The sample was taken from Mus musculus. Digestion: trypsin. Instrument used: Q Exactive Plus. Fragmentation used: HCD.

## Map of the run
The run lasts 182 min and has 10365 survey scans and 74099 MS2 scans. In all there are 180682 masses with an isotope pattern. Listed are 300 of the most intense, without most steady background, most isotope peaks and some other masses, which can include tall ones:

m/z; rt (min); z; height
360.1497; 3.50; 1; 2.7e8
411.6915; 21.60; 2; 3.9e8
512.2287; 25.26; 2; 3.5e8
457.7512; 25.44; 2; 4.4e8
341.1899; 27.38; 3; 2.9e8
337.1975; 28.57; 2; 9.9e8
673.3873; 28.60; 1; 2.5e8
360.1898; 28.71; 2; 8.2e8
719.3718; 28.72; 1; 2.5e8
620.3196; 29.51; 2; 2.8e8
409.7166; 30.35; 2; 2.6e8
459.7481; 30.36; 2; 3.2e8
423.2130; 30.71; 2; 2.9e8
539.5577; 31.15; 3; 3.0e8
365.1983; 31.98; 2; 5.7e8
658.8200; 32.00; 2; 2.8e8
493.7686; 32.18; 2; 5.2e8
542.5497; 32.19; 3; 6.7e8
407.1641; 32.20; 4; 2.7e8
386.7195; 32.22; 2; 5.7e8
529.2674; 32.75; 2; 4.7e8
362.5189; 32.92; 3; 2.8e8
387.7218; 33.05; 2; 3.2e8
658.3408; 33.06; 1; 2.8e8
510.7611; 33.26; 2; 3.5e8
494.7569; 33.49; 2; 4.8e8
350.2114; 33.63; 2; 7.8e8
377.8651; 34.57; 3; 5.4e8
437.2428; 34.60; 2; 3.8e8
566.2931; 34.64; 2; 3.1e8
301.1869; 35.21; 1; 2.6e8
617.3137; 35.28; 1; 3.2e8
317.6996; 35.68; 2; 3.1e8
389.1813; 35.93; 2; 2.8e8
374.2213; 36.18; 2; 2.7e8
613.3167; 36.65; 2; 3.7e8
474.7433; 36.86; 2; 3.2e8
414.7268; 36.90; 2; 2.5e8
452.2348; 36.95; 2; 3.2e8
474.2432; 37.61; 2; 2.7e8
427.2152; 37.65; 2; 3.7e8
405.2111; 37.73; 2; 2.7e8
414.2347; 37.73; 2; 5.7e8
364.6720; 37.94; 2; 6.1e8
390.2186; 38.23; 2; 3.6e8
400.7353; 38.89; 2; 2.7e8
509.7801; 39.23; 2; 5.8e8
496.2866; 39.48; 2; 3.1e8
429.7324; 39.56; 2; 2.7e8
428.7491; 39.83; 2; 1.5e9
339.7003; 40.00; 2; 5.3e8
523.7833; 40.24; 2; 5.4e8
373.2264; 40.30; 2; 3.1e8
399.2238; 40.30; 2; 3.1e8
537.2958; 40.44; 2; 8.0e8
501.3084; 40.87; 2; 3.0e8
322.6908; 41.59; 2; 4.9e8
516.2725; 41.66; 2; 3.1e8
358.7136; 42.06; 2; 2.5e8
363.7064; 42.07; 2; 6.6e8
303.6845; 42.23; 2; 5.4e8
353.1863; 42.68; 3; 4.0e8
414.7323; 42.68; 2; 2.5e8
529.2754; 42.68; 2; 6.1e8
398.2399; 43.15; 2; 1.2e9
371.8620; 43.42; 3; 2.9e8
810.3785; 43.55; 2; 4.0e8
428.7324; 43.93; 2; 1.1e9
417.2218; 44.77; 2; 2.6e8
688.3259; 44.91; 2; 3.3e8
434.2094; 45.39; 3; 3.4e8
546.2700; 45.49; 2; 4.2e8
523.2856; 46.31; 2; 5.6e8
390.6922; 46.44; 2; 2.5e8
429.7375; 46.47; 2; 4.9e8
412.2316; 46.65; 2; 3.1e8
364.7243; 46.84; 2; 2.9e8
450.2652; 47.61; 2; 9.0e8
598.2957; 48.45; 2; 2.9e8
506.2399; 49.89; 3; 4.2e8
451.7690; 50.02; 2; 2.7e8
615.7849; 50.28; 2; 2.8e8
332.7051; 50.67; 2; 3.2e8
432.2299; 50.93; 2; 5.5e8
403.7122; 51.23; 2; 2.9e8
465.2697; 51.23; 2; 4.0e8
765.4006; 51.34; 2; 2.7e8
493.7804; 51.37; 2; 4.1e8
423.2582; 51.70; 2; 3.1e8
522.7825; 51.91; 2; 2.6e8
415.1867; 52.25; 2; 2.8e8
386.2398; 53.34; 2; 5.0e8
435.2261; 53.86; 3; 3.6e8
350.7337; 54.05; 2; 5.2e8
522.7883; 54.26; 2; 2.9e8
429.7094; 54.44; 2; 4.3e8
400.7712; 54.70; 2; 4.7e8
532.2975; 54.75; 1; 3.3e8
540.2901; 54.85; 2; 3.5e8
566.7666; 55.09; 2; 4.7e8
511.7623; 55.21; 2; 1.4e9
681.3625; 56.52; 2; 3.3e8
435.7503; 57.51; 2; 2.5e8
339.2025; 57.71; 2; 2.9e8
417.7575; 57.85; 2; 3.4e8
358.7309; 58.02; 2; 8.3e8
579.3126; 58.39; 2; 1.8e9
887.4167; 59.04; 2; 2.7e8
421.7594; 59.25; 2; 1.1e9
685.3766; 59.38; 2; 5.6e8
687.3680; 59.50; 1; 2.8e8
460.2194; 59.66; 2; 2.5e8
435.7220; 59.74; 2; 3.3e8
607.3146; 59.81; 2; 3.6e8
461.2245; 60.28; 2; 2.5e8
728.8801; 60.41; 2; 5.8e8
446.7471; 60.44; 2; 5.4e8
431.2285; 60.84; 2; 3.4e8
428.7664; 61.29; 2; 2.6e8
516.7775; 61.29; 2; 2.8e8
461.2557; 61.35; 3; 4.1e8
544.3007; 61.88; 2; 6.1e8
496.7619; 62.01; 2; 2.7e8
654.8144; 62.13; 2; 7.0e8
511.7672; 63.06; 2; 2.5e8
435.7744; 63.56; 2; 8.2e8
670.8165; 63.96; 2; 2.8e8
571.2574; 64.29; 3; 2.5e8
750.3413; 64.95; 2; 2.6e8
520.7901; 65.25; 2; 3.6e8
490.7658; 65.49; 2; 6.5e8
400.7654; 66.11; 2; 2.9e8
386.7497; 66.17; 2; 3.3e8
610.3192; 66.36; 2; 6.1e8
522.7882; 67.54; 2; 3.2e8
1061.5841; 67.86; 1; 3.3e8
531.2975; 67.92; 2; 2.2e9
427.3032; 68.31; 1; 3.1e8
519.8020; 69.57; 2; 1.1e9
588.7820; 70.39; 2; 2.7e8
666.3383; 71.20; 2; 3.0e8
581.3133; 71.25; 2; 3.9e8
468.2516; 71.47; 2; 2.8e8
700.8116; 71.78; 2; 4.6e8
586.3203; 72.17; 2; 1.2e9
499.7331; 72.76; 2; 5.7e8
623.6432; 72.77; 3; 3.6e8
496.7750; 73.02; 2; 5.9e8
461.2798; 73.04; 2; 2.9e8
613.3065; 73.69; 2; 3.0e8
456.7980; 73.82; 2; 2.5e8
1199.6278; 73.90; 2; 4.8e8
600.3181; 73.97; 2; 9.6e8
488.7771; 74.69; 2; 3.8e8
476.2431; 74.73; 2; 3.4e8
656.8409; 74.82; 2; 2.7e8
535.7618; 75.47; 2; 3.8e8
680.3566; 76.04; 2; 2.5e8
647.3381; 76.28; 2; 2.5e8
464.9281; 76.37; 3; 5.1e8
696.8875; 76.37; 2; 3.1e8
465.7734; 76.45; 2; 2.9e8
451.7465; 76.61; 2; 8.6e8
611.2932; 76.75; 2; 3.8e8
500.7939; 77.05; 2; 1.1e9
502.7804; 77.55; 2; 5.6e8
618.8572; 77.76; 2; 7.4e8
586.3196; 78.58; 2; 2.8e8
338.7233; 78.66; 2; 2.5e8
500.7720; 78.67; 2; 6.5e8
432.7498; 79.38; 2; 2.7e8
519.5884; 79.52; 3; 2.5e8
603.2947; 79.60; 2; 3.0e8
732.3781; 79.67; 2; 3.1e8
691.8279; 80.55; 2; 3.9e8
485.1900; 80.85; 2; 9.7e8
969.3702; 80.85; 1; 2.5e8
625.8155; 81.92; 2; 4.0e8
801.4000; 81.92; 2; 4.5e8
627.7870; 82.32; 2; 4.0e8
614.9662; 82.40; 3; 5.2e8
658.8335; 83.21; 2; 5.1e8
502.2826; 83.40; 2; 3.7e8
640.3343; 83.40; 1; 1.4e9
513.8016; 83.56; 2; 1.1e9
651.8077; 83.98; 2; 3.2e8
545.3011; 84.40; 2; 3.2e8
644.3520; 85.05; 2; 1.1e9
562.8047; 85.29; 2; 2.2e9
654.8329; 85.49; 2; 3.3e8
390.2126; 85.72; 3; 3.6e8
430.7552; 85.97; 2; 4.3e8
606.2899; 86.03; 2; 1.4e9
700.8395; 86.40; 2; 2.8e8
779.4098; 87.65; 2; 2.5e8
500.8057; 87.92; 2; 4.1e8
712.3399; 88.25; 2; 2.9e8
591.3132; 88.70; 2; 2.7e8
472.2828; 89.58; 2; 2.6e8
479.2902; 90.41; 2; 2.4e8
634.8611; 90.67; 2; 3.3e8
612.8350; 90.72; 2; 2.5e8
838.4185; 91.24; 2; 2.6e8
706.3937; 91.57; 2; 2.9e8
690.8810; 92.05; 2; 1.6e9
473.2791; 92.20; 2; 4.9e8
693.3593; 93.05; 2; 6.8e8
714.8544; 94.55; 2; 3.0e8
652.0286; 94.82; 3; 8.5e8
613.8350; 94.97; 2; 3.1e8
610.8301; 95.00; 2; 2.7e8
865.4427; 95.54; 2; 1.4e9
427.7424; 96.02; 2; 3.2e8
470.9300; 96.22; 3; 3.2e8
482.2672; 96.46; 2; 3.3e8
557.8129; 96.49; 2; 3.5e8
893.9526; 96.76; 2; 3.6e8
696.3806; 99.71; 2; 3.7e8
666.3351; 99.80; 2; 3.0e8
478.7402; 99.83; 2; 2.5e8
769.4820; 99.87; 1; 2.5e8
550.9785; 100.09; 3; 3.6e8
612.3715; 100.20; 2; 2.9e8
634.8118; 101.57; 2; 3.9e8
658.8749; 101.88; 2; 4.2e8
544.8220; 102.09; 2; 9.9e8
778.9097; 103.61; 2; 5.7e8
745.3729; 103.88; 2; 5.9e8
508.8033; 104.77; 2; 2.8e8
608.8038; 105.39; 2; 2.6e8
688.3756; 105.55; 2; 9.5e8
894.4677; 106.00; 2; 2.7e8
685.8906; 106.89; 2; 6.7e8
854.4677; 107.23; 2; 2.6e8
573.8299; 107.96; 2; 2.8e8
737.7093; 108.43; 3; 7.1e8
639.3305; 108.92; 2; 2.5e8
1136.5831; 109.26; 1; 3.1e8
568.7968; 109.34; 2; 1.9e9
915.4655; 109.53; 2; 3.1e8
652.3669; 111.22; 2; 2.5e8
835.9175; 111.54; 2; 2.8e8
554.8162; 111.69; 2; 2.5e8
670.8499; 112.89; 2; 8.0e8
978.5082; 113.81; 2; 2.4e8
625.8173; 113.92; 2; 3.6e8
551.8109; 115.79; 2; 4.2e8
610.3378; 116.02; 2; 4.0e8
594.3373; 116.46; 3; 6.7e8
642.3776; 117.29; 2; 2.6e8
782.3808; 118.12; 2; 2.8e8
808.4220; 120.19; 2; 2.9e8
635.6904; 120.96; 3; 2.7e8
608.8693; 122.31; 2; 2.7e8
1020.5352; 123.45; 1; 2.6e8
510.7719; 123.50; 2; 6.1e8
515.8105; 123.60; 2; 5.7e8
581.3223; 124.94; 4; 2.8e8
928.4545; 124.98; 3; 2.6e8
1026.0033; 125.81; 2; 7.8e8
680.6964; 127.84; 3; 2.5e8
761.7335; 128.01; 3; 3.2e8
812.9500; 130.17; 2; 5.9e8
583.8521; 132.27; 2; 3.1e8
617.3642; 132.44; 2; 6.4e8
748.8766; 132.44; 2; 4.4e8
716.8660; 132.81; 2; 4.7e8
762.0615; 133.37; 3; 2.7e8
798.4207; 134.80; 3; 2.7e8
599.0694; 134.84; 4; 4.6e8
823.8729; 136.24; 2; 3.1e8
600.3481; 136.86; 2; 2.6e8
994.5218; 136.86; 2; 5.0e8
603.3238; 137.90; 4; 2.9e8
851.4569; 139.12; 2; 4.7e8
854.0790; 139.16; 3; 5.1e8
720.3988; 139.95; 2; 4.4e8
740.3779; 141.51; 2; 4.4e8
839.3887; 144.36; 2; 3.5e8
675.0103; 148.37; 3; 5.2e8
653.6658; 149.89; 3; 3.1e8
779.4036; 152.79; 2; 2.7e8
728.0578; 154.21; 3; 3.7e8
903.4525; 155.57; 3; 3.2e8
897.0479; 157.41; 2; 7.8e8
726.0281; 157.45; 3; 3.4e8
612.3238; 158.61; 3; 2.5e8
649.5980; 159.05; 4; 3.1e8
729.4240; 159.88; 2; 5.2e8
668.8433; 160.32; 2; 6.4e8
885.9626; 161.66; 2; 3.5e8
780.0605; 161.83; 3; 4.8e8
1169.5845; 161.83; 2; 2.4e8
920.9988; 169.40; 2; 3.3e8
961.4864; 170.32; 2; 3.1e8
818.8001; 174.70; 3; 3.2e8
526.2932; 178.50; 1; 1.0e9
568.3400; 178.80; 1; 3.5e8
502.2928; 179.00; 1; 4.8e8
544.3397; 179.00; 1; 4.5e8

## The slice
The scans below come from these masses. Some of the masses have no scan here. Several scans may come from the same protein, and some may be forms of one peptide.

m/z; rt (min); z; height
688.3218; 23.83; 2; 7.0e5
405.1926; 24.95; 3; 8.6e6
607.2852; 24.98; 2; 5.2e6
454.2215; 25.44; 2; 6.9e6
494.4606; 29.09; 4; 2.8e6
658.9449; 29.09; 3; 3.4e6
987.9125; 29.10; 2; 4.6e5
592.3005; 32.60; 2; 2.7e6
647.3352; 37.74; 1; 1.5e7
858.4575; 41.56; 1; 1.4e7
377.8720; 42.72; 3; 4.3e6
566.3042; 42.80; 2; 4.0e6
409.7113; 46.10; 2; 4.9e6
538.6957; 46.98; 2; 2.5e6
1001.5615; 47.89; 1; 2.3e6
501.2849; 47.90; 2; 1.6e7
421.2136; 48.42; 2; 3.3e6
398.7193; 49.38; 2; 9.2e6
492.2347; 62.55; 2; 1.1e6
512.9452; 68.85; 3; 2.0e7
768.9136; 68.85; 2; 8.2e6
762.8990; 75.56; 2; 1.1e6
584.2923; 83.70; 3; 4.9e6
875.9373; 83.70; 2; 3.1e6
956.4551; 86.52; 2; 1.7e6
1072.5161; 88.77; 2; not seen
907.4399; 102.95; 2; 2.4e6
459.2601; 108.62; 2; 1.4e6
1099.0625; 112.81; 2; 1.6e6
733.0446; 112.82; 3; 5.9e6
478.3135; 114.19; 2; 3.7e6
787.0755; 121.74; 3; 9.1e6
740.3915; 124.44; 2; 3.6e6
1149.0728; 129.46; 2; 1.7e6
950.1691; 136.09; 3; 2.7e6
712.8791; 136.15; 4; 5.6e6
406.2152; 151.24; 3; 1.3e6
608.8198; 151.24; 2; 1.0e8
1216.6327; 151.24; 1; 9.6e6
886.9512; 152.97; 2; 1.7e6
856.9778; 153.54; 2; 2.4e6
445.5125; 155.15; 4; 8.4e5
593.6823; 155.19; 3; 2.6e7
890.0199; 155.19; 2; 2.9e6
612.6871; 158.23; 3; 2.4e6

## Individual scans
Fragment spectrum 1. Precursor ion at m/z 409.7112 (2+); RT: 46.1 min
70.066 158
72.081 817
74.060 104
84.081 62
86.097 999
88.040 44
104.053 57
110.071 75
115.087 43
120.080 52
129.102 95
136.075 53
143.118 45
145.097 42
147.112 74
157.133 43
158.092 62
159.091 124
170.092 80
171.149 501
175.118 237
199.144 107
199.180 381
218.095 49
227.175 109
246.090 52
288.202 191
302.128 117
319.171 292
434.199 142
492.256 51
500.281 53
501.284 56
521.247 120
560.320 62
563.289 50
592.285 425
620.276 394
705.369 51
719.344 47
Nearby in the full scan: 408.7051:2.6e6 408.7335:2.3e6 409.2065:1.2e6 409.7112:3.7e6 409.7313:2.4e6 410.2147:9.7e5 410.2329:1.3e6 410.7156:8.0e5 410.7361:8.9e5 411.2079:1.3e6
Interpreted peaks:
72.081,imm(V)
158.092,y1-NH3+
159.091,imm(W)
171.149,a2+
175.118,y1+
199.144,b2+
302.128,y5-NH3++
319.171,y3+
434.199,y4+
620.276,y5+
719.344,y6+
Call: VVWN(+0.98)GSR
Confidence: 0.99
Other possibilities: none

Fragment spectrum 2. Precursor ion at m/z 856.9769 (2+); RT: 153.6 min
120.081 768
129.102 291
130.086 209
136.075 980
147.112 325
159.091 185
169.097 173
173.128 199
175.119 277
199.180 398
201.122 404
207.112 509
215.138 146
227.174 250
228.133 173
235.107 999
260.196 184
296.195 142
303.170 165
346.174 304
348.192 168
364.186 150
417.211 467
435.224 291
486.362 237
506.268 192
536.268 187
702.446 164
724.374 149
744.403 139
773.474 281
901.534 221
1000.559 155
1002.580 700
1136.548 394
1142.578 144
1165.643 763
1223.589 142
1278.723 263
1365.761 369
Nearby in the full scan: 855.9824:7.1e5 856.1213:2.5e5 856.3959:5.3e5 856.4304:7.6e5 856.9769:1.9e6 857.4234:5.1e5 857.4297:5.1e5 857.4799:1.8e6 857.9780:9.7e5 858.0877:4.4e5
Interpreted peaks:
129.102,y1-H2O+
130.086,y1-NH3+
136.075,imm(Y)
147.112,y1+
173.128,LS-CO internal
199.180,LL-CO internal
201.122,LS internal
207.112,a2+
227.174,LL internal
235.107,b2+
260.196,y2+
346.174,SLY-H2O internal
348.192,b3+
364.186,SLY internal
417.211,b4-H2O+
435.224,b4+
486.362,y4+
773.474,y7+
901.534,y8+
1002.580,y9+
1165.643,y10+
1278.723,y11+
1365.761,y12+
Call: YALSLYTQATDLLIK
Confidence: 0.99
Other possibilities: none

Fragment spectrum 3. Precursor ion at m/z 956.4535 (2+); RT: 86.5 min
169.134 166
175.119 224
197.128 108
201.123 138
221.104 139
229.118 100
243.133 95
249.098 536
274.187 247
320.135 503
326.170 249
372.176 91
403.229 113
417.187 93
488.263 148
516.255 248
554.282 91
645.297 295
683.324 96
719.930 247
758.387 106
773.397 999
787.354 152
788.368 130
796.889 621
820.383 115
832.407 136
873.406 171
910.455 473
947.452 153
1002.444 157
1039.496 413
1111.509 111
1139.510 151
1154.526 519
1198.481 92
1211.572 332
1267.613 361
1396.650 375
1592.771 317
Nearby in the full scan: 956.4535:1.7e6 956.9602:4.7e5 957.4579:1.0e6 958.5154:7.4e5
Interpreted peaks:
169.134,PV-CO internal
175.119,y1+
197.128,PV internal
201.123,VE-CO internal
221.104,a2+
229.118,VE internal
243.133,EI internal
249.098,b2+
274.187,y2+
320.135,b3+
326.170,PVE internal
403.229,y3+
417.187,b4+
488.263,a5+
516.255,b5+
554.282,PVEID internal
645.297,b6+
683.324,PVEIDE internal
758.387,b7+
773.397,y6+
788.368,y13-NH3++
796.889,y13++
832.407,y14++
873.406,b8+
910.455,y7+
947.452,parent-H2O++
1002.444,b9+
1039.496,y8+
1111.509,a10+
1139.510,b10+
1154.526,y9+
1267.613,y10+
1396.650,y11+
1592.771,y13+
Call: (-17.03)-QHAPVEIDEHPC(+57.02)IEVR
Confidence: 0.99
Other possibilities: none

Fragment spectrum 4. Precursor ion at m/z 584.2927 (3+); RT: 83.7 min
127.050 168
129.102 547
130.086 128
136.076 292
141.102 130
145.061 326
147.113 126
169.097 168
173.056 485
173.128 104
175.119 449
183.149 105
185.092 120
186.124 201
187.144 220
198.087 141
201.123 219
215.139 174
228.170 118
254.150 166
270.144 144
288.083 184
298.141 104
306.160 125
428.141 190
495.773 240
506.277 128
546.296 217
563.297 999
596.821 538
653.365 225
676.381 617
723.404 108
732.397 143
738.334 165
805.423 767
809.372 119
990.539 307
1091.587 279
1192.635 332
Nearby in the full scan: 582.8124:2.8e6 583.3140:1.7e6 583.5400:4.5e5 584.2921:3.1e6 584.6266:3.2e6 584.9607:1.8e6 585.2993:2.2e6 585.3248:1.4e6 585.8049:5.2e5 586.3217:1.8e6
Interpreted peaks:
145.061,a2+
173.056,b2+
173.128,TV-CO internal
175.119,y1+
187.144,TI-CO internal
201.123,TV internal
215.139,TI internal
288.083,b3+
306.160,y2+
428.141,b5-H2O+
495.773,y8++
506.277,y4+
546.296,y9++
563.297,y5+
596.821,y10++
653.365,y11++
676.381,y6+
732.397,y13++
805.423,y7+
990.539,y8+
1091.587,y9+
1192.635,y10+
Call: DGDGTITTK(+57.02)ELGTVMR
Confidence: 0.90
Other possibilities: none

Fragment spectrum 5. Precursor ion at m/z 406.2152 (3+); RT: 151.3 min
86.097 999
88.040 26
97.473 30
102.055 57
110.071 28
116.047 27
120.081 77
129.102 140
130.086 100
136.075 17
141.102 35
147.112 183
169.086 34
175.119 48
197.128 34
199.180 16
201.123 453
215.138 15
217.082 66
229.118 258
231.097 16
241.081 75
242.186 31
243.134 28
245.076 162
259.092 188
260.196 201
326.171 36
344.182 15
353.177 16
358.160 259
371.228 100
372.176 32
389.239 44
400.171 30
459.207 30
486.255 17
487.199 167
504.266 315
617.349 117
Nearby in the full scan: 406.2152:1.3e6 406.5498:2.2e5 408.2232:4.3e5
Interpreted peaks:
86.097,imm(L/I)
88.040,a1+
102.055,imm(E)
129.102,y1-H2O+
130.086,y1-NH3+
147.112,y1+
201.123,a2+
215.138,IE-CO internal
217.082,DE-CO internal
229.118,b2+
231.097,EE-CO internal
241.081,EE-H2O internal
242.186,y2-H2O+
243.134,IE internal
245.076,DE internal
259.092,EE internal
260.196,y2+
358.160,b3+
371.228,y3-H2O+
372.176,IEE internal
389.239,y3+
459.207,a4+
486.255,y4-H2O+
487.199,b4+
504.266,y4+
617.349,y5+
Call: DIEEIIDELK
Confidence: 0.99
Other possibilities: none

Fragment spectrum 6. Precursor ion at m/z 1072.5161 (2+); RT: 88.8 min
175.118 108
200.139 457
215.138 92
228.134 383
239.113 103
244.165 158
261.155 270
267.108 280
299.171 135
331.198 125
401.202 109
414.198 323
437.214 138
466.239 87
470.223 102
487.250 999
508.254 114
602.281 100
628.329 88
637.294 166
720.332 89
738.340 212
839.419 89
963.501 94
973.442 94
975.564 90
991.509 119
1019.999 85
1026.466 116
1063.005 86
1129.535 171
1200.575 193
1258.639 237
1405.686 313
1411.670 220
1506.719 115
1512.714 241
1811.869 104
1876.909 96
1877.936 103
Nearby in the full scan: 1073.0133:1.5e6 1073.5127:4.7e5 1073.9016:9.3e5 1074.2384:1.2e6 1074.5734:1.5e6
Interpreted peaks:
239.113,a2+
244.165,y2+
267.108,b2+
331.198,y3+
437.214,b4+
508.254,b5+
637.294,b6+
720.332,b7-H2O+
738.340,b7+
991.509,y9+
1063.005,parent-H2O++
1405.686,y13+
1506.719,y14+
1876.909,y18+
Call: HEGLAETPETSPESLSFSPK picked at isotope +1
Confidence: 0.90
Other possibilities: none

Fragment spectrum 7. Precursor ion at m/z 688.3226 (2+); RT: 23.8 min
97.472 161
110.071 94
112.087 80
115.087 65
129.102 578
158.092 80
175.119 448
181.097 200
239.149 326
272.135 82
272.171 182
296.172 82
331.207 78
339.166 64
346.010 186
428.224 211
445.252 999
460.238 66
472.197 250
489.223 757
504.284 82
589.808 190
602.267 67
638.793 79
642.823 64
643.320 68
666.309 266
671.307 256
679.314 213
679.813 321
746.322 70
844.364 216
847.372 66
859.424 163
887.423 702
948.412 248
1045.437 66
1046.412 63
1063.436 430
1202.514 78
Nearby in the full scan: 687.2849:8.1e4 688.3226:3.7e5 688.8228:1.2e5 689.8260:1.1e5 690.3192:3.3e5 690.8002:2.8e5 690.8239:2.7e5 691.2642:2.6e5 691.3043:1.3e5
Interpreted peaks:
112.087,imm(R-NH3)
129.102,a1+
158.092,y1-NH3+
175.119,y1+
272.135,RD internal
296.172,b2-NH3+
428.224,b3+
472.197,y4-NH3+
489.223,y4+
679.314,parent-H2O++
679.813,parent-NH3++
746.322,y6+
847.372,y7+
859.424,a7+
887.423,b7+
948.412,y8+
1045.437,y9-H2O+
1046.412,y9-NH3+
1063.436,y9+
1202.514,y10-NH3+
Call: (+57.02)-VRDTTQEPC(+57.02)GR
Confidence: 0.70
Other possibilities: none

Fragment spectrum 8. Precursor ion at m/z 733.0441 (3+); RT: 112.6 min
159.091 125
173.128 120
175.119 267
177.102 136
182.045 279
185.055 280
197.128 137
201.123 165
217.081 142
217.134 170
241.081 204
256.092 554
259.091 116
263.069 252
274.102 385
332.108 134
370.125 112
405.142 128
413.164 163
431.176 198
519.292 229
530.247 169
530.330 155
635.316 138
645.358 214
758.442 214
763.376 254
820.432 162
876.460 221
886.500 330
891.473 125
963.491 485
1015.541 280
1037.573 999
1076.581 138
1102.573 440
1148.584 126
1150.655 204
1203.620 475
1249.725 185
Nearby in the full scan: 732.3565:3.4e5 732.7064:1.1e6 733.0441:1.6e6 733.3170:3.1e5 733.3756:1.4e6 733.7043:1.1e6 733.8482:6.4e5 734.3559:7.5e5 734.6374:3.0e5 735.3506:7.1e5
Interpreted peaks:
185.055,b2-H2O+
201.123,y2-NH3+
256.092,b3-H2O+
274.102,b3+
332.108,DDT internal
405.142,b4+
431.176,DDTV internal
519.292,y10++
1037.573,y10+
1150.655,y11+
1249.725,y12+
Call: DSAMIDDTVVIPSHQVSALAK
Confidence: 0.90
Other possibilities: none

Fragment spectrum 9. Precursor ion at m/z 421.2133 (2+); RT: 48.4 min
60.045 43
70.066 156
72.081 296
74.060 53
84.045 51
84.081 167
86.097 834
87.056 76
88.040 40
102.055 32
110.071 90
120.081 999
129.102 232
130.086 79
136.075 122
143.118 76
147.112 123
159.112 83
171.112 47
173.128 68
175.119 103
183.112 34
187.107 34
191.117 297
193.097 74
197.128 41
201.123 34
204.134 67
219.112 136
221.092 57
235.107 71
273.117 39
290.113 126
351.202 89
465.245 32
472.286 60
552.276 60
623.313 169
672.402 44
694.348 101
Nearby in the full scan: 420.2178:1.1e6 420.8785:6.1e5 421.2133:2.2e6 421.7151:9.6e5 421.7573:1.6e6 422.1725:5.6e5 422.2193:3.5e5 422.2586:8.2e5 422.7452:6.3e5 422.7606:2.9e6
Interpreted peaks:
60.045,imm(S)
84.081,imm(K-NH3)
87.056,imm(N)
120.081,imm(F)
129.102,y1-H2O+
130.086,y1-NH3+
147.112,y1+
187.107,y2-NH3+
191.117,a2+
204.134,y2+
219.112,b2+
273.117,ASN internal
351.202,y3+
465.245,y4+
552.276,y5+
623.313,y6+
694.348,y7+
Call: FAASNFGK
Confidence: 0.99
Other possibilities: none

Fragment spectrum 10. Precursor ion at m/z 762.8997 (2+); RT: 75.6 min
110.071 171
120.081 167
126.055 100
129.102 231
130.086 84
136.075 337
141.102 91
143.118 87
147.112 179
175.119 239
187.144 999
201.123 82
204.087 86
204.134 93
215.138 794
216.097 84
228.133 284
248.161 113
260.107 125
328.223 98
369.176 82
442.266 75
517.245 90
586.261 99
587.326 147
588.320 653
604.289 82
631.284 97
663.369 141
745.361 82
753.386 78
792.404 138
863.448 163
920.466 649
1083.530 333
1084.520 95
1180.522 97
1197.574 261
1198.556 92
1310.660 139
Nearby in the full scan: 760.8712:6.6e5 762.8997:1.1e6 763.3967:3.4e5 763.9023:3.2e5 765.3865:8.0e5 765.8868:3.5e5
Interpreted peaks:
129.102,y1-H2O+
130.086,y1-NH3+
136.075,imm(Y)
147.112,y1+
187.144,a2+
201.123,TV internal
215.138,b2+
216.097,TN internal
228.133,LN internal
248.161,y2+
328.223,b3+
442.266,b4+
663.369,y6+
792.404,y7+
863.448,y8+
920.466,y9+
1083.530,y10+
1197.574,y11+
1310.660,y12+
Call: TLLNYGAETNTVTK
Confidence: 0.99
Other possibilities: none

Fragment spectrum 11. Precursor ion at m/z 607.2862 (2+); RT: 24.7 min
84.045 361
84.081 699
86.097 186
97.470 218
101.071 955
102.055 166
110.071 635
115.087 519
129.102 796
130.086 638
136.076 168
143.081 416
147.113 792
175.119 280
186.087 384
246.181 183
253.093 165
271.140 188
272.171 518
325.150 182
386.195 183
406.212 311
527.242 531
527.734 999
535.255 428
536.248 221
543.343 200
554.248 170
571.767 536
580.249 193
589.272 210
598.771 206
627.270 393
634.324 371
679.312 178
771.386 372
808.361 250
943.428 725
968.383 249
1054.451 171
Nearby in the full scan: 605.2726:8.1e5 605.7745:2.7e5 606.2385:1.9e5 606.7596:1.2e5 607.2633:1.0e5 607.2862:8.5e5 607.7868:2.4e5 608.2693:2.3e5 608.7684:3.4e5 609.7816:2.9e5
Interpreted peaks:
84.045,imm(E-H2O)
84.081,imm(K-NH3)
101.071,imm(Q)
102.055,imm(E)
110.071,imm(H)
115.087,a2+
129.102,y1-H2O+
130.086,y1-NH3+
143.081,b2+
147.113,y1+
186.087,QG internal
246.181,y2+
253.093,DH internal
271.140,b3+
386.195,y6++
406.212,y3+
527.242,y9-H2O++
527.734,y9-NH3++
535.255,y4+
536.248,y9++
571.767,y10++
580.249,b6+
598.771,parent-NH3++
634.324,y5+
679.312,b7+
771.386,y6+
808.361,b8+
943.428,y8+
968.383,b9+
Call: AAQGDHVEC(+57.02)VK
Confidence: 0.99
Other possibilities: none

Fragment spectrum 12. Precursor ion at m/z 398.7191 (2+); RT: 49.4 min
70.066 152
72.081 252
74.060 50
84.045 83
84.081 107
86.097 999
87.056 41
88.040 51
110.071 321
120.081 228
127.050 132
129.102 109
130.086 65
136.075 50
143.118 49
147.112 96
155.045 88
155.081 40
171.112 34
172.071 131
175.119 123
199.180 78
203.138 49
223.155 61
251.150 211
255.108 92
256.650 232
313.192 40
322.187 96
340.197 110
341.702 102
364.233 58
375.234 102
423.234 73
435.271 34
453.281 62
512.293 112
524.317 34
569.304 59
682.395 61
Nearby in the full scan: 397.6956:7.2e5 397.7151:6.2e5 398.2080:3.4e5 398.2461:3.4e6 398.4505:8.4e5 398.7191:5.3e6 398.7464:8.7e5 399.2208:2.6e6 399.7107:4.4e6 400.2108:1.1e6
Interpreted peaks:
74.060,imm(T)
86.097,imm(L/I)
87.056,imm(N)
110.071,imm(H)
155.045,b2-NH3+
172.071,b2+
203.138,y2+
255.108,b3-H2O+
322.187,y3-H2O+
340.197,y3+
364.233,LHI internal
423.234,TALH internal
435.271,y4-H2O+
453.281,y4+
524.317,y5+
Call: GNTALHIA
Confidence: 0.90
Other possibilities: none

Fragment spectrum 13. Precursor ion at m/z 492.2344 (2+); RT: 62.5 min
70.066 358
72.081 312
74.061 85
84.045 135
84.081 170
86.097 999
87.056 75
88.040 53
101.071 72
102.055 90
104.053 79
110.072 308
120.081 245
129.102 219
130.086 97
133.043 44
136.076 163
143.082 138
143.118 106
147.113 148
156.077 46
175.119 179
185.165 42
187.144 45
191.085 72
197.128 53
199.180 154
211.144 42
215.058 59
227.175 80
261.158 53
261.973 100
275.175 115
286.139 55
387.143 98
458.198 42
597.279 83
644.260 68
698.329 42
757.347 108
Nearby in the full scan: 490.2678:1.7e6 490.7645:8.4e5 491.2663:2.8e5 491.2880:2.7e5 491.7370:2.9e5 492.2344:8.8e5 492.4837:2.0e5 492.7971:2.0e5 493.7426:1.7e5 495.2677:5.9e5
Interpreted peaks:
70.066,imm(P)
74.061,imm(T)
86.097,imm(L/I)
88.040,a1+
110.072,imm(H)
133.043,imm(C(cam))
286.139,b3+
387.143,y3+
597.279,y5+
698.329,y6+
Call: DGLTPLHC(+57.02)A
Confidence: 0.45
Other possibilities: none

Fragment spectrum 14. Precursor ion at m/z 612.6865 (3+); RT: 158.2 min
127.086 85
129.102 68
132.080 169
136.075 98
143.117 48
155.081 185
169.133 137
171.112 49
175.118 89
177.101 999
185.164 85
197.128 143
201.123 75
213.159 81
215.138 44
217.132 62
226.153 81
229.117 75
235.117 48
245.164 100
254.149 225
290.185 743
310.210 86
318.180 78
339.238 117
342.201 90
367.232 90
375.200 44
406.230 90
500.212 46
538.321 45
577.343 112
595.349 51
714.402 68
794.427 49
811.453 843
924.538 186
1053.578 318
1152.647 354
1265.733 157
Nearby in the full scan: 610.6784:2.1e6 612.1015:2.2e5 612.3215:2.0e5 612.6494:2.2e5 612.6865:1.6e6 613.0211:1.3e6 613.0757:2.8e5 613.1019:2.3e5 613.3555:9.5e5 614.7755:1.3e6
Interpreted peaks:
127.086,GP-CO internal
143.117,LG-CO internal
155.081,GP internal
169.133,PV-CO internal
171.112,LG internal
175.118,y1+
177.101,a1+
185.164,VI-CO internal
197.128,PV internal
201.123,VE-CO internal
213.159,VI internal
229.117,VE internal
235.117,PH internal
254.149,GPV internal
290.185,a2+
310.210,PVI internal
318.180,b2+
342.201,IVE internal
367.232,LGPV internal
375.200,b3+
406.230,y7++
538.321,PVIVE internal
577.343,y5+
714.402,y6+
794.427,y7-NH3+
811.453,y7+
924.538,y8+
1053.578,y9+
1152.647,y10+
1265.733,y11+
Call: (+57.02)-FLGPVIVEIPHFAALR
Confidence: 0.65
Other possibilities: none

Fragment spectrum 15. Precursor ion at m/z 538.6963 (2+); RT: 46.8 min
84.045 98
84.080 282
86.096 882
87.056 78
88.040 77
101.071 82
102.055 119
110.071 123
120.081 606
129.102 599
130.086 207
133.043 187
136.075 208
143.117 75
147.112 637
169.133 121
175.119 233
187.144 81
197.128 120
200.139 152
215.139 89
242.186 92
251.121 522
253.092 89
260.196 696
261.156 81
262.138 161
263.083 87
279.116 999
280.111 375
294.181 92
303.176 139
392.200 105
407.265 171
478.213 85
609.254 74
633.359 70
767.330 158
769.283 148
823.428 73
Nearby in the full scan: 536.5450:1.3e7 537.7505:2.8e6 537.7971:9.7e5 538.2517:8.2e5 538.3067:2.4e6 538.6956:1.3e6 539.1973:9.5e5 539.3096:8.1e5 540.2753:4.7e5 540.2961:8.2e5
Interpreted peaks:
84.080,imm(K-NH3)
88.040,imm(D)
120.081,imm(F)
129.102,y1-H2O+
130.086,y1-NH3+
133.043,a1+
147.112,y1+
262.138,y2+
280.111,a2+
478.213,y4+
609.254,y5+
769.283,y6+
Call: C(+57.02)FC(+57.02)MTDDK
Confidence: 0.99
Other possibilities: none

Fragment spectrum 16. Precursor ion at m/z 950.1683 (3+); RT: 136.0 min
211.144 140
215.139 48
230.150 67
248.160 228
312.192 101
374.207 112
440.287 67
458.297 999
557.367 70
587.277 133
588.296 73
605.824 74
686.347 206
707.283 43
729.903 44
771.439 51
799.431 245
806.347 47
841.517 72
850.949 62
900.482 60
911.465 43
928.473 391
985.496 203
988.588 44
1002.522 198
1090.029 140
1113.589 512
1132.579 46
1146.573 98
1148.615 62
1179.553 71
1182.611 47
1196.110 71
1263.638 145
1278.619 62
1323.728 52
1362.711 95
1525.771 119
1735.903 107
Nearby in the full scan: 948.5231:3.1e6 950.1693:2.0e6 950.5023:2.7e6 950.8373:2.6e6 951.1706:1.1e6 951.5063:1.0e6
Interpreted peaks:
211.144,PI internal
215.139,LT internal
230.150,y2-H2O+
248.160,y2+
312.192,PLT internal
374.207,PIY internal
440.287,y4-H2O+
458.297,y4+
557.367,y5+
587.277,b5+
605.824,b11++
686.347,b6+
771.439,a7+
799.431,b7+
841.517,y8+
850.949,b15++
900.482,a8+
928.473,b8+
985.496,b9+
988.588,y9+
1090.029,b19++
1113.589,b10+
1146.573,b20++
1148.615,y10+
1196.110,b21++
1263.638,y11+
1323.728,b12+
1362.711,y12+
1525.771,y13+
1735.903,y15+
Call: SRDVEVLEGKPIYVDC(+57.02)FGNLVPLTK
Confidence: 0.99
Other possibilities: none

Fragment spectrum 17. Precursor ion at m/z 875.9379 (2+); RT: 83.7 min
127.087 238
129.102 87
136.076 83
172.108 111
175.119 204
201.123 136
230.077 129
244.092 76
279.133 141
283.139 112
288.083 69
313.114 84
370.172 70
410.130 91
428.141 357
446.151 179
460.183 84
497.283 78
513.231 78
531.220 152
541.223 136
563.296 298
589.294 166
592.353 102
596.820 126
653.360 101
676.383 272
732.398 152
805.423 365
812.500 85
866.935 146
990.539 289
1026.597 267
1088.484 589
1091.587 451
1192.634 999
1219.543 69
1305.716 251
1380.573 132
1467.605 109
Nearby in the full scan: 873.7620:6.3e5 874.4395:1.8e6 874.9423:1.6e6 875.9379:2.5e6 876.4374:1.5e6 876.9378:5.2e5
Same neutral mass as scan 4, in a different charge state and at about the same time. Shared peaks include that scan's y6+, y7+, y8+, y9+, y10+, y10++, y11++ and y13++.
Interpreted peaks:
175.119,y1+
201.123,TV internal
230.077,GDG internal
288.083,b3+
428.141,b5-H2O+
446.151,b5+
541.223,b6-H2O+
563.296,y5+
596.820,y10++
653.360,y11++
676.383,y6+
732.398,y13++
805.423,y7+
866.935,parent-H2O++
990.539,y8+
1091.587,y9+
1192.634,y10+
1305.716,y11+
Call: DGDGTITTK(+57.02)ELGTVMR
Confidence: 0.90
Other possibilities: none

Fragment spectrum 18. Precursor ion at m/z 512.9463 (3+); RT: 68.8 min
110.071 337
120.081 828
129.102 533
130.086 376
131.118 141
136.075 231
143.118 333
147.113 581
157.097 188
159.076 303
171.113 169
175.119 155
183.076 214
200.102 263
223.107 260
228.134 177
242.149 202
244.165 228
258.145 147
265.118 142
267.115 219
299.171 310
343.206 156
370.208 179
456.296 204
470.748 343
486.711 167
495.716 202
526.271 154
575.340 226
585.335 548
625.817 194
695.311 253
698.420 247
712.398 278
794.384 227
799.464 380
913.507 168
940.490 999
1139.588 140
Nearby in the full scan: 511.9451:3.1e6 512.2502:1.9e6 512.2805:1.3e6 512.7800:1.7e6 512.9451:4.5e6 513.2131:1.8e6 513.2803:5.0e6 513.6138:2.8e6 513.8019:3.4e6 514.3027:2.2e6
Interpreted peaks:
110.071,imm(H)
129.102,a2+
130.086,y1-NH3+
147.113,y1+
157.097,b2+
299.171,GLQ internal
370.208,GLQA internal
470.748,y8++
575.340,y5+
625.817,y11-NH3++
712.398,y6+
940.490,y8+
1139.588,y10+
Call: VGLQAQPMHSELVK
Confidence: 0.90
Other possibilities: none
Further peaks fit a co-eluting peptide: INTIEIAPR (2+, m/z 513.80): y1+ 175.119, b2+ 228.134, y3+ 343.206, y5+ 585.335, y6+ 698.420, y7+ 799.464, y8+ 913.507

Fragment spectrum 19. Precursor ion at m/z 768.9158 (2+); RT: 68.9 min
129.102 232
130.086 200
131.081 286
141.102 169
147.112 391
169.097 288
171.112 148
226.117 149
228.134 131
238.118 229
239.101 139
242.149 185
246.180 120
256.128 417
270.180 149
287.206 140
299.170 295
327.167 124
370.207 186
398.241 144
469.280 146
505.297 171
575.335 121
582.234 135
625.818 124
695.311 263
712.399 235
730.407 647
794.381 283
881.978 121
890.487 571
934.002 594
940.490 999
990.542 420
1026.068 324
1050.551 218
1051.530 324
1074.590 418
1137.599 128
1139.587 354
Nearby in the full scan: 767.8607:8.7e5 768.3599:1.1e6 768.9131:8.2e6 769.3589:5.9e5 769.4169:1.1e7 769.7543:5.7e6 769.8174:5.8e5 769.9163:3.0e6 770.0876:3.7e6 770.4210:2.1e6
Same neutral mass as scan 18, at another charge and at about the same time. The peaks in common include scan 18's y1+, y5+, y6+, y8+ and y10+.
Interpreted peaks:
129.102,a2+
130.086,y1-NH3+
147.112,y1+
246.180,y2+
270.180,b3+
299.170,GLQ internal
370.207,GLQA internal
398.241,b4+
469.280,b5+
575.335,y5+
582.234,PMHSE internal
625.818,y11-NH3++
712.399,y6+
940.490,y8+
1050.551,y9-H2O+
1051.530,y9-NH3+
1139.587,y10+
Call: VGLQAQPMHSELVK
Confidence: 0.99
Other possibilities: none

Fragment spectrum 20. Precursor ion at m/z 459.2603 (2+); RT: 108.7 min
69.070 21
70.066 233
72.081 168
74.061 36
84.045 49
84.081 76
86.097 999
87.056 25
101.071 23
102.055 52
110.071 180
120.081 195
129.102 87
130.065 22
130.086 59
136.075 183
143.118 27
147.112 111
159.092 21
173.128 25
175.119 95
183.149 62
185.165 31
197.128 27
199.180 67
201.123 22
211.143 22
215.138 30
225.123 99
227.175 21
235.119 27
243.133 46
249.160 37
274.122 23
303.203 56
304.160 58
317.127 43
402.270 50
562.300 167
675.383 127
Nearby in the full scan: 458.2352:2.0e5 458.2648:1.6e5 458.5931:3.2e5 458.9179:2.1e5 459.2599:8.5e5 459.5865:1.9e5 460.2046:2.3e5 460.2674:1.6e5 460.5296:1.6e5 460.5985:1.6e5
Interpreted peaks:
72.081,imm(V)
84.081,imm(K-NH3)
86.097,imm(L/I)
102.055,a1+
129.102,y1-H2O+
130.086,y1-NH3+
147.112,y1+
199.180,LL-CO internal
215.138,a2+
225.123,b2-H2O+
227.175,LL internal
243.133,b2+
274.122,LC(+57.02) internal
303.203,y3+
317.127,C(+57.02)VG internal
402.270,y4+
562.300,y5+
675.383,y6+
Call: (+42.01)-SLLC(+57.02)VGVK
Confidence: 0.99
Other possibilities: none

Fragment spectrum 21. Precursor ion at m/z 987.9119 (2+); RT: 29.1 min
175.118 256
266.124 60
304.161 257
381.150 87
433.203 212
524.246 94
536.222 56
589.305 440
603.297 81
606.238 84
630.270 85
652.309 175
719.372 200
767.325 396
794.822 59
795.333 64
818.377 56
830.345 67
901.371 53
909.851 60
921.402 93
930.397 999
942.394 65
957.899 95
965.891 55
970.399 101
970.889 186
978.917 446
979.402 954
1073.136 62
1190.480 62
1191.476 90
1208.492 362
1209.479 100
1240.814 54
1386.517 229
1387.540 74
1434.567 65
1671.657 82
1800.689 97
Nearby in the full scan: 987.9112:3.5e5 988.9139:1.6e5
Interpreted peaks:
175.118,y1+
266.124,HQ internal
304.161,y2+
381.150,HQD internal
433.203,y3+
524.246,b5+
589.305,y4+
652.309,b6+
767.325,b7+
794.822,y12++
818.377,y6+
830.345,y13++
921.402,y15-H2O++
930.397,y15++
978.917,parent-H2O++
979.402,parent-NH3++
1190.480,y9-H2O+
1191.476,y9-NH3+
1208.492,y9+
1386.517,b12+
1434.567,y11-NH3+
1671.657,b14+
1800.689,b15+
Call: DSLAHQDTC(+57.02)ENDREER
Confidence: 0.99
Other possibilities: none

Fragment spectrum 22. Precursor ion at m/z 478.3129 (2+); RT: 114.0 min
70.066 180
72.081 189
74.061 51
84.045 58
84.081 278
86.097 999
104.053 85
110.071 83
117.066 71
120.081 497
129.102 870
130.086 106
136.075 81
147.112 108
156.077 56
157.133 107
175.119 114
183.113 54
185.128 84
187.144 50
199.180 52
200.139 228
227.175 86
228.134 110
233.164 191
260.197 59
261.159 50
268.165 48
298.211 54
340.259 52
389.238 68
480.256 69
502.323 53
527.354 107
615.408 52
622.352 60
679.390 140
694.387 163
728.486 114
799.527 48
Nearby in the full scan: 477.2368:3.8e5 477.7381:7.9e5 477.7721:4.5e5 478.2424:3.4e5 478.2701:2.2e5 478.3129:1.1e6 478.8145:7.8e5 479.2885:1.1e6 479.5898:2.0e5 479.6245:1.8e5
Interpreted peaks:
72.081,imm(V)
84.045,imm(E-H2O)
84.081,imm(K-NH3)
86.097,imm(L/I)
129.102,a1+
130.086,y1-NH3+
147.112,y1+
157.133,AL-CO internal
185.128,AL internal
199.180,LL-CO internal
200.139,a2+
227.175,LL internal
228.134,b2+
298.211,ALL internal
340.259,LLL internal
389.238,y3+
502.323,y4+
615.408,y5+
728.486,y6+
799.527,y7+
Call: (+57.02)-VALLLLEK
Confidence: 0.70
Other possibilities: none

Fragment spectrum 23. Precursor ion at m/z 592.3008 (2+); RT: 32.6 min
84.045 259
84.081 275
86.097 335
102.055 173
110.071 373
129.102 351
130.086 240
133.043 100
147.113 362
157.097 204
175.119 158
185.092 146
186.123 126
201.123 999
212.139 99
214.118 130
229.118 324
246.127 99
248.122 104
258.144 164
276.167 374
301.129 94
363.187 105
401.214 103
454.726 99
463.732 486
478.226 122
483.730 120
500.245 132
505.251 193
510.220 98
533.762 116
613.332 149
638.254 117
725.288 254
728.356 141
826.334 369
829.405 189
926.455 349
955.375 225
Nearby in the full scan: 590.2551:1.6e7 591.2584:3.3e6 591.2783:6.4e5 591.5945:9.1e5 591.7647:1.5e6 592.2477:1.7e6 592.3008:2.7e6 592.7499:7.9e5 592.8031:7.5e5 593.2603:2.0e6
Interpreted peaks:
84.045,imm(E-H2O)
84.081,imm(K-NH3)
86.097,imm(L/I)
102.055,imm(E)
110.071,imm(H)
129.102,a2+
130.086,y1-NH3+
147.113,y1+
157.097,b2+
201.123,DI-CO internal
229.118,DI internal
258.144,b3+
363.187,y3+
454.726,b9++
463.732,y8++
500.245,y4+
505.251,y9-H2O++
533.762,y10-H2O++
613.332,y5+
728.356,y6+
829.405,y7+
926.455,y8+
Call: VGTPTDIHSEK
Confidence: 0.99
Other possibilities: none

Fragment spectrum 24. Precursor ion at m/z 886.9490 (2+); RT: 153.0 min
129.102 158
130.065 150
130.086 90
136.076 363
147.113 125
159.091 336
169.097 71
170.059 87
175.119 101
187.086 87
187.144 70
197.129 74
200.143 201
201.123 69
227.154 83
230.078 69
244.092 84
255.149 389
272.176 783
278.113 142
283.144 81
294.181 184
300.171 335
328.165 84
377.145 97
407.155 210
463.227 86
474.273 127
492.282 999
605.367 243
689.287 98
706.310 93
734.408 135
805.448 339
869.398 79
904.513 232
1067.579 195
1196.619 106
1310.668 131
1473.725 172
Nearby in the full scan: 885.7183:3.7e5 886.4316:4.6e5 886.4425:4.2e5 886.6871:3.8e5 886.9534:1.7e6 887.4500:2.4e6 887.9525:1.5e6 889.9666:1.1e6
Interpreted peaks:
129.102,y1-H2O+
130.086,y1-NH3+
136.076,imm(Y)
147.113,y1+
159.091,imm(W)
244.092,NE internal
272.176,a2+
278.113,YN internal
294.181,y2+
300.171,b2+
407.155,YNE internal
463.227,b3+
474.273,y4-H2O+
492.282,y4+
605.367,y5+
689.287,b5-NH3+
706.310,b5+
734.408,y6+
805.448,y7+
904.513,y8+
1067.579,y9+
1196.619,y10+
1310.668,y11+
1473.725,y12+
Call: WLYNEYVAELPTFK
Confidence: 0.99
Other possibilities: none

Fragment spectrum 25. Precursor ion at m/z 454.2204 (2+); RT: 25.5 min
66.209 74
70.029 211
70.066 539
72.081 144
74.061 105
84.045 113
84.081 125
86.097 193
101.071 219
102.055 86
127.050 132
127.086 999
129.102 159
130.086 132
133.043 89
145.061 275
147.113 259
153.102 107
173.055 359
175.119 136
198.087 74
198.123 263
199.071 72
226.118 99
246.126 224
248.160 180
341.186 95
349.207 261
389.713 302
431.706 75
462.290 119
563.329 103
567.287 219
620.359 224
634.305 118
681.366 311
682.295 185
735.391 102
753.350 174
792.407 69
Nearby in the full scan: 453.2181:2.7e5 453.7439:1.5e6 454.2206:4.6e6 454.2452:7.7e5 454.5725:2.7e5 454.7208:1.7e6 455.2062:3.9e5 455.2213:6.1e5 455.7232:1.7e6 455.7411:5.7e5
Relative to scan 4, the neutral mass is about 843.43 Da lighter. Recurring here: scan 4's b2+. Shifted by that mass: scan 4's y8+ to 147.113 (y1+ here), y9+ to 248.160 (y2+ here), y10+ to 349.207 (y3+ here).
Interpreted peaks:
74.061,imm(T)
84.081,imm(K-NH3)
86.097,imm(L/I)
129.102,y1-H2O+
130.086,y1-NH3+
145.061,a2+
147.113,y1+
173.055,b2+
248.160,y2+
349.207,y3+
462.290,y4+
620.359,y6+
735.391,y7+
792.407,y8+
Call: DGDGTITTK
Confidence: 0.99
Other possibilities: none

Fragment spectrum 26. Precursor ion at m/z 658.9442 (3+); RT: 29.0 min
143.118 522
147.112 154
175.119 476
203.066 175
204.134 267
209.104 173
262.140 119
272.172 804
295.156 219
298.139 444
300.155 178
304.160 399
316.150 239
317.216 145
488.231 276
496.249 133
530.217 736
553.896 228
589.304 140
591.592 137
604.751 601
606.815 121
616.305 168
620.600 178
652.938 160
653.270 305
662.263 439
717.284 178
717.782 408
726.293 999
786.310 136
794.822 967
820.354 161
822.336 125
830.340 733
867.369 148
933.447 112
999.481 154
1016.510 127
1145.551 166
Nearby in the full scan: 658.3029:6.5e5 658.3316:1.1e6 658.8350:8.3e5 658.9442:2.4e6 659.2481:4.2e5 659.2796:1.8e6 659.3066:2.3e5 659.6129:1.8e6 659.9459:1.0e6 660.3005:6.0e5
The same neutral mass as scan 21, at another charge and at about the same time. Recurring here: that scan's y1+, y2+, y4+, y12++ and y13++.
Interpreted peaks:
175.119,y1+
203.066,b2+
209.104,AH internal
295.156,y4++
298.139,b3-H2O+
304.160,y2+
316.150,b3+
530.217,DREE internal
553.896,y13+++
589.304,y4+
591.592,y14+++
604.751,y9++
620.600,y15+++
652.938,parent-H2O+++
653.270,parent-NH3+++
662.263,y10++
717.284,y11-H2O++
717.782,y11-NH3++
726.293,y11++
786.310,y12-NH3++
794.822,y12++
830.340,y13++
Call: DSLAHQDTC(+57.02)ENDREER
Confidence: 0.99
Other possibilities: none

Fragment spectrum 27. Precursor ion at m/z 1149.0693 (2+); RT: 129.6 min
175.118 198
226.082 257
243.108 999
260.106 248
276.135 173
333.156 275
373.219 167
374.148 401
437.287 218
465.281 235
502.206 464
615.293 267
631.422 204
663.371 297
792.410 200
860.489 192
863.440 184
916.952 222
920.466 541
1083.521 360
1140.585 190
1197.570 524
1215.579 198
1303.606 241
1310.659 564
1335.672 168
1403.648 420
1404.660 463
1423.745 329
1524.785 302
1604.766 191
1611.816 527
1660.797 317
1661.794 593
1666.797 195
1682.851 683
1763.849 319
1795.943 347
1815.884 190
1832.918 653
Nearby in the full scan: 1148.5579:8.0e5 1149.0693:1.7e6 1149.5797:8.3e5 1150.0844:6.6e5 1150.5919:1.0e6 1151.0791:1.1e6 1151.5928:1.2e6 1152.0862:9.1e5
Relative to scan 10, this peptide measures about 772.34 Da heavier. The peaks in common include scan 10's y6+, y7+, y8+, y9+, y10+, y11+ and y12+.
Interpreted peaks:
226.082,b2-NH3+
243.108,b2+
260.106,QM internal
374.148,b3+
502.206,b4+
615.293,b5+
663.371,y6+
792.410,y7+
863.440,y8+
920.466,y9+
1083.521,y10+
1197.570,y11+
1310.659,y12+
1423.745,y13+
1524.785,y14+
1611.816,y15+
1682.851,y16+
1795.943,y17+
Call: NQMQIASTLLNYGAETNTVTK
Confidence: 0.90
Other possibilities: none

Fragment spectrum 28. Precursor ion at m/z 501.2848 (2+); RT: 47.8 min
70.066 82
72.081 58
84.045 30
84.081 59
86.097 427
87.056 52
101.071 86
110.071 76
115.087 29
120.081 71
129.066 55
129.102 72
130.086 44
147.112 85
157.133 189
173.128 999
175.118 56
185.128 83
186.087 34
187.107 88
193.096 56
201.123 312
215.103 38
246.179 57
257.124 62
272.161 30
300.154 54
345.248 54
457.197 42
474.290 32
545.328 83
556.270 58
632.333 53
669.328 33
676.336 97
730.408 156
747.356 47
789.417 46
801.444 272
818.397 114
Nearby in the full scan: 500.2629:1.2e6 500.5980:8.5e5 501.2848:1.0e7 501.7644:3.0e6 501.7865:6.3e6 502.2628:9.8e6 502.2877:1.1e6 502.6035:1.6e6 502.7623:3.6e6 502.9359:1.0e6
Interpreted peaks:
72.081,imm(V)
84.045,imm(E-H2O)
84.081,imm(K-NH3)
86.097,imm(L/I)
101.071,imm(Q)
129.066,AG internal
129.102,y1-H2O+
130.086,y1-NH3+
147.112,y1+
157.133,LA-CO internal
173.128,a2+
185.128,LA internal
186.087,GQ internal
201.123,b2+
246.179,y2+
257.124,AGQ internal
272.161,b3+
300.154,AEV internal
345.248,y3+
474.290,y4+
545.328,y5+
730.408,y7+
801.444,y8+
Call: SLAGQAEVVK
Confidence: 0.99
Other possibilities: none

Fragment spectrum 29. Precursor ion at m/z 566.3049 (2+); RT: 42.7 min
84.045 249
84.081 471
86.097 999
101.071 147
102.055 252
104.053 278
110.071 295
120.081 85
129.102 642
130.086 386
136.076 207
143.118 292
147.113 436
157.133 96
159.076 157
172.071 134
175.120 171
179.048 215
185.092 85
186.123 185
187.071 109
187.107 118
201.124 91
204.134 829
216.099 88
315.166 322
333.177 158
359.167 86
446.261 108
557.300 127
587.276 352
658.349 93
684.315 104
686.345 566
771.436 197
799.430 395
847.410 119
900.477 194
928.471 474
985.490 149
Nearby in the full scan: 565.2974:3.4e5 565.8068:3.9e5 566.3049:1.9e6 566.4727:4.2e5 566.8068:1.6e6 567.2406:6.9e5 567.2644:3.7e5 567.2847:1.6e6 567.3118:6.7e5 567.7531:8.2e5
Relative to scan 16, the neutral mass is about 1716.89 Da lighter. Recurring here: scan 16's b5+, b6+, b7+, b8+ and b9+.
Interpreted peaks:
84.045,imm(E-H2O)
84.081,imm(K-NH3)
86.097,imm(L/I)
102.055,imm(E)
129.102,y1-H2O+
130.086,y1-NH3+
147.113,y1+
159.076,EG-CO internal
186.123,y2-H2O+
187.071,EG internal
187.107,y2-NH3+
204.134,y2+
315.166,y3-H2O+
333.177,y3+
359.167,b3+
446.261,y4+
557.300,parent-H2O++
587.276,b5+
658.349,a6+
686.345,b6+
771.436,a7+
799.430,b7+
900.477,a8+
928.471,b8+
985.490,b9+
Call: SRDVEVLEGK
Confidence: 0.99
Other possibilities: none

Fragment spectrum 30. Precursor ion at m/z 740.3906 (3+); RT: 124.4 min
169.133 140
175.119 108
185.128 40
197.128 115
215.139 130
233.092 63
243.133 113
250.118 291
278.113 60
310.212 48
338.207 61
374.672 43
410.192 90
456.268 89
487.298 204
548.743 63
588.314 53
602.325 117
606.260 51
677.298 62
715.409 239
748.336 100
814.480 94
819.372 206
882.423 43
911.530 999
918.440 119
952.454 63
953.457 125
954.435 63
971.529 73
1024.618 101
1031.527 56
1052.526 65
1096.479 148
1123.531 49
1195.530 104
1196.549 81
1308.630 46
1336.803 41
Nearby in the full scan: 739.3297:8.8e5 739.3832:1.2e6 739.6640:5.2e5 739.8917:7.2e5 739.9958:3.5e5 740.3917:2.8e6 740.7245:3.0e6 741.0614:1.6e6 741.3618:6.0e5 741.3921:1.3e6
Interpreted peaks:
169.133,PV-CO internal
175.119,y1+
185.128,LA internal
197.128,PV internal
250.118,a2+
278.113,b2+
310.212,VLP internal
456.268,y8++
487.298,y4+
548.743,b10++
602.325,y5+
606.260,PEGH(+57.02)Q internal
677.298,PEGH(+57.02)QA internal
715.409,y6+
814.480,y7+
911.530,y8+
971.529,y18++
1024.618,y9+
1096.479,b10+
1308.630,b12+
1336.803,y13+
Call: NYPEGH(+57.02)QAAAVLPVLDLAQR
Confidence: 0.65
Other possibilities: NYPE(+57.02)GHQAAAVLPVLDLAQR - 0.10

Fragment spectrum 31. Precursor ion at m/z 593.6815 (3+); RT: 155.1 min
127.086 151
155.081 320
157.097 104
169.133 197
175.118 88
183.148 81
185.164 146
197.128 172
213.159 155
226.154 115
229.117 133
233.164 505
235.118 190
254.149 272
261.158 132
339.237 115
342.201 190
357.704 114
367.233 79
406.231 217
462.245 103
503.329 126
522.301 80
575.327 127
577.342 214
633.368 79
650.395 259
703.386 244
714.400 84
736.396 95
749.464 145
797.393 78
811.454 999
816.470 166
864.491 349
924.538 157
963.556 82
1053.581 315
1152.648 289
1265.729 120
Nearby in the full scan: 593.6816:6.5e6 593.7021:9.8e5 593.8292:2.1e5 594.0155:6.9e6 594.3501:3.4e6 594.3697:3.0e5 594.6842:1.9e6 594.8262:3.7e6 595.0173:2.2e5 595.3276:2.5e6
Interpreted peaks:
127.086,GP-CO internal
155.081,GP internal
169.133,PV-CO internal
175.118,y1+
185.164,VI-CO internal
197.128,PV internal
213.159,VI internal
229.117,VE internal
233.164,a2+
235.118,PH internal
254.149,GPV internal
261.158,b2+
342.201,IVE internal
357.704,y6++
367.233,LGPV internal
406.231,y7++
577.342,y5+
633.368,y11++
714.400,y6+
811.454,y7+
924.538,y8+
1053.581,y9+
1152.648,y10+
1265.729,y11+
Call: FLGPVIVEIPHFAALR
Confidence: 0.99
Other possibilities: none

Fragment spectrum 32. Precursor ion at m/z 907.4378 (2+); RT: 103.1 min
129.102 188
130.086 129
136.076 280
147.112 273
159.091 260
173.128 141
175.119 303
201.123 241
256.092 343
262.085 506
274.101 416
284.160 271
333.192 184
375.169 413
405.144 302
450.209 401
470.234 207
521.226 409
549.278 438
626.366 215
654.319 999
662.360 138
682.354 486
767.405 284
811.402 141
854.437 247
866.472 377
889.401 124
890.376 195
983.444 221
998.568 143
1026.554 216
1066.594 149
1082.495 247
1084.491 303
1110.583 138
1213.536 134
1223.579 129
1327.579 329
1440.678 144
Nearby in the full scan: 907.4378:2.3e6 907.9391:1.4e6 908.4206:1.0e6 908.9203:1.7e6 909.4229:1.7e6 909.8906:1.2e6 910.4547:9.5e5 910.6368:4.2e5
Against scan 8, this peptide measures about 383.25 Da lighter. Recurring here: scan 8's b3+ and b4+. Moved by the same mass: scan 8's y10+ to 654.319 (y6+ here), y11+ to 767.405 (y7+ here), y12+ to 866.472 (y8+ here).
Interpreted peaks:
256.092,b3-H2O+
274.101,b3+
405.144,b4+
450.209,PSHQ internal
470.234,y4+
549.278,PSHQV internal
654.319,y6+
767.405,y7+
866.472,y8+
1066.594,y10+
Call: DSAMIDDTVVIPSHQVS
Confidence: 0.90
Other possibilities: none

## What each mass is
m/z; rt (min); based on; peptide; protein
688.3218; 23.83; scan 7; (+57.02)-VRDTTQEPC(+57.02)GR (uncertain); Ank2, if the peptide is right
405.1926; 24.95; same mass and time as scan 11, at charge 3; AAQGDHVEC(+57.02)VK; Ank2
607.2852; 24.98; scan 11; AAQGDHVEC(+57.02)VK; Ank2
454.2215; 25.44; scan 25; DGDGTITTK; Calm1
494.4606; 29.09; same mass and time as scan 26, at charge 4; DSLAHQDTC(+57.02)ENDREER; Ank2
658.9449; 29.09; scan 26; DSLAHQDTC(+57.02)ENDREER; Ank2
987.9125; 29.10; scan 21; DSLAHQDTC(+57.02)ENDREER; Ank2
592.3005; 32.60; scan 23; VGTPTDIHSEK; Ank2
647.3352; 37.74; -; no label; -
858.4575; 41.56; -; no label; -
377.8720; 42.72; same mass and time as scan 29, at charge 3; SRDVEVLEGK; Ank2
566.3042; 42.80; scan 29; SRDVEVLEGK; Ank2
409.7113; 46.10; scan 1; VVWN(+0.98)GSR; Scn1b
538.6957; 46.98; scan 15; C(+57.02)FC(+57.02)MTDDK; Ank2
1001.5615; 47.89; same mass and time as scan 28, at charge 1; SLAGQAEVVK; Ank2 (or a close relative)
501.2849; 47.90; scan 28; SLAGQAEVVK; Ank2 (or a close relative)
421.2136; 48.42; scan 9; FAASNFGK; Unc13a (or a close relative)
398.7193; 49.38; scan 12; GNTALHIA; Ank2 (or a close relative)
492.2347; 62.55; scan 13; DGLTPLHC(+57.02)A (only a guess); Ank2 (or a close relative), if the peptide is right
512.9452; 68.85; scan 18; VGLQAQPMHSELVK; Ank2
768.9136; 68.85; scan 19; VGLQAQPMHSELVK; Ank2
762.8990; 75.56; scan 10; TLLNYGAETNTVTK; Ank2
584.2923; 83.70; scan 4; DGDGTITTK(+57.02)ELGTVMR; Calm1
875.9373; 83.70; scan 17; DGDGTITTK(+57.02)ELGTVMR; Calm1
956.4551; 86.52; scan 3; (-17.03)-QHAPVEIDEHPC(+57.02)IEVR; Ank2
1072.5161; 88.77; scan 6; HEGLAETPETSPESLSFSPK picked at isotope +1; Ank2
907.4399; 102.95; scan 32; DSAMIDDTVVIPSHQVS; Ank2
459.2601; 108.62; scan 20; (+42.01)-SLLC(+57.02)VGVK; Unc13a
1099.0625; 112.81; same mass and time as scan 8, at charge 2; DSAMIDDTVVIPSHQVSALAK; Ank2
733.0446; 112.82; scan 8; DSAMIDDTVVIPSHQVSALAK; Ank2
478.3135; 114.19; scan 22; (+57.02)-VALLLLEK (uncertain); Ank2 (or a close relative), if the peptide is right
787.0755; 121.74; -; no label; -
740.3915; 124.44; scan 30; NYPEGH(+57.02)QAAAVLPVLDLAQR (uncertain); Ndufv2, if the peptide is right
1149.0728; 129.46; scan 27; NQMQIASTLLNYGAETNTVTK; Ank2
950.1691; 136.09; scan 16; SRDVEVLEGKPIYVDC(+57.02)FGNLVPLTK; Ank2
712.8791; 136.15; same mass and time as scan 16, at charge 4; SRDVEVLEGKPIYVDC(+57.02)FGNLVPLTK; Ank2
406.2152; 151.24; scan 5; DIEEIIDELK; Ndufv2
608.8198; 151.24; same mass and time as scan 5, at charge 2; DIEEIIDELK; Ndufv2
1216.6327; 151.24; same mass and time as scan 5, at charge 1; DIEEIIDELK; Ndufv2
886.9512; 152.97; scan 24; WLYNEYVAELPTFK; Unc13a
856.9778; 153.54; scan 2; YALSLYTQATDLLIK; Unc13a
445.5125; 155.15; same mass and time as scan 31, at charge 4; FLGPVIVEIPHFAALR; Ank2
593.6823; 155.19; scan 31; FLGPVIVEIPHFAALR; Ank2
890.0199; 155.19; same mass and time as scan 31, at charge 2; FLGPVIVEIPHFAALR; Ank2
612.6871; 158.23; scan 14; (+57.02)-FLGPVIVEIPHFAALR (uncertain); Ank2, if the peptide is right

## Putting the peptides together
- Scans 2, 9, 20 and 24: 4 peptides of Protein unc-13 homolog A (Unc13a, Q4KUS2). These scans cover residues 2-9, 932-939, 1131-1144 and 1505-1519 of its 1712 residues. 1 of the peptides could also come from a close relative.
- Scans 3, 6, 8, 10, 11, 12, 15, 16, 18, 19, 21, 23, 26, 27, 28, 29, 31 and 32: 16 peptides of Ankyrin-2 (Ank2, Q8C8R3). These scans cover residues 97-114, 339-349, 640-660, 918-938, 1040-1055, 1161-1174, 1313-1320, 1337-1361, 1571-1586, 2196-2215, 2230-2240 and 2770-2785 of its 3898 residues. 2 of the peptides could also come from a close relative. Scans 7, 13, 14 and 22 may belong here too.
- Scans 4, 17 and 25: 2 peptides of Calmodulin-1 (Calm1, P0DP26). These scans cover residues 23-38 of its 149 residues.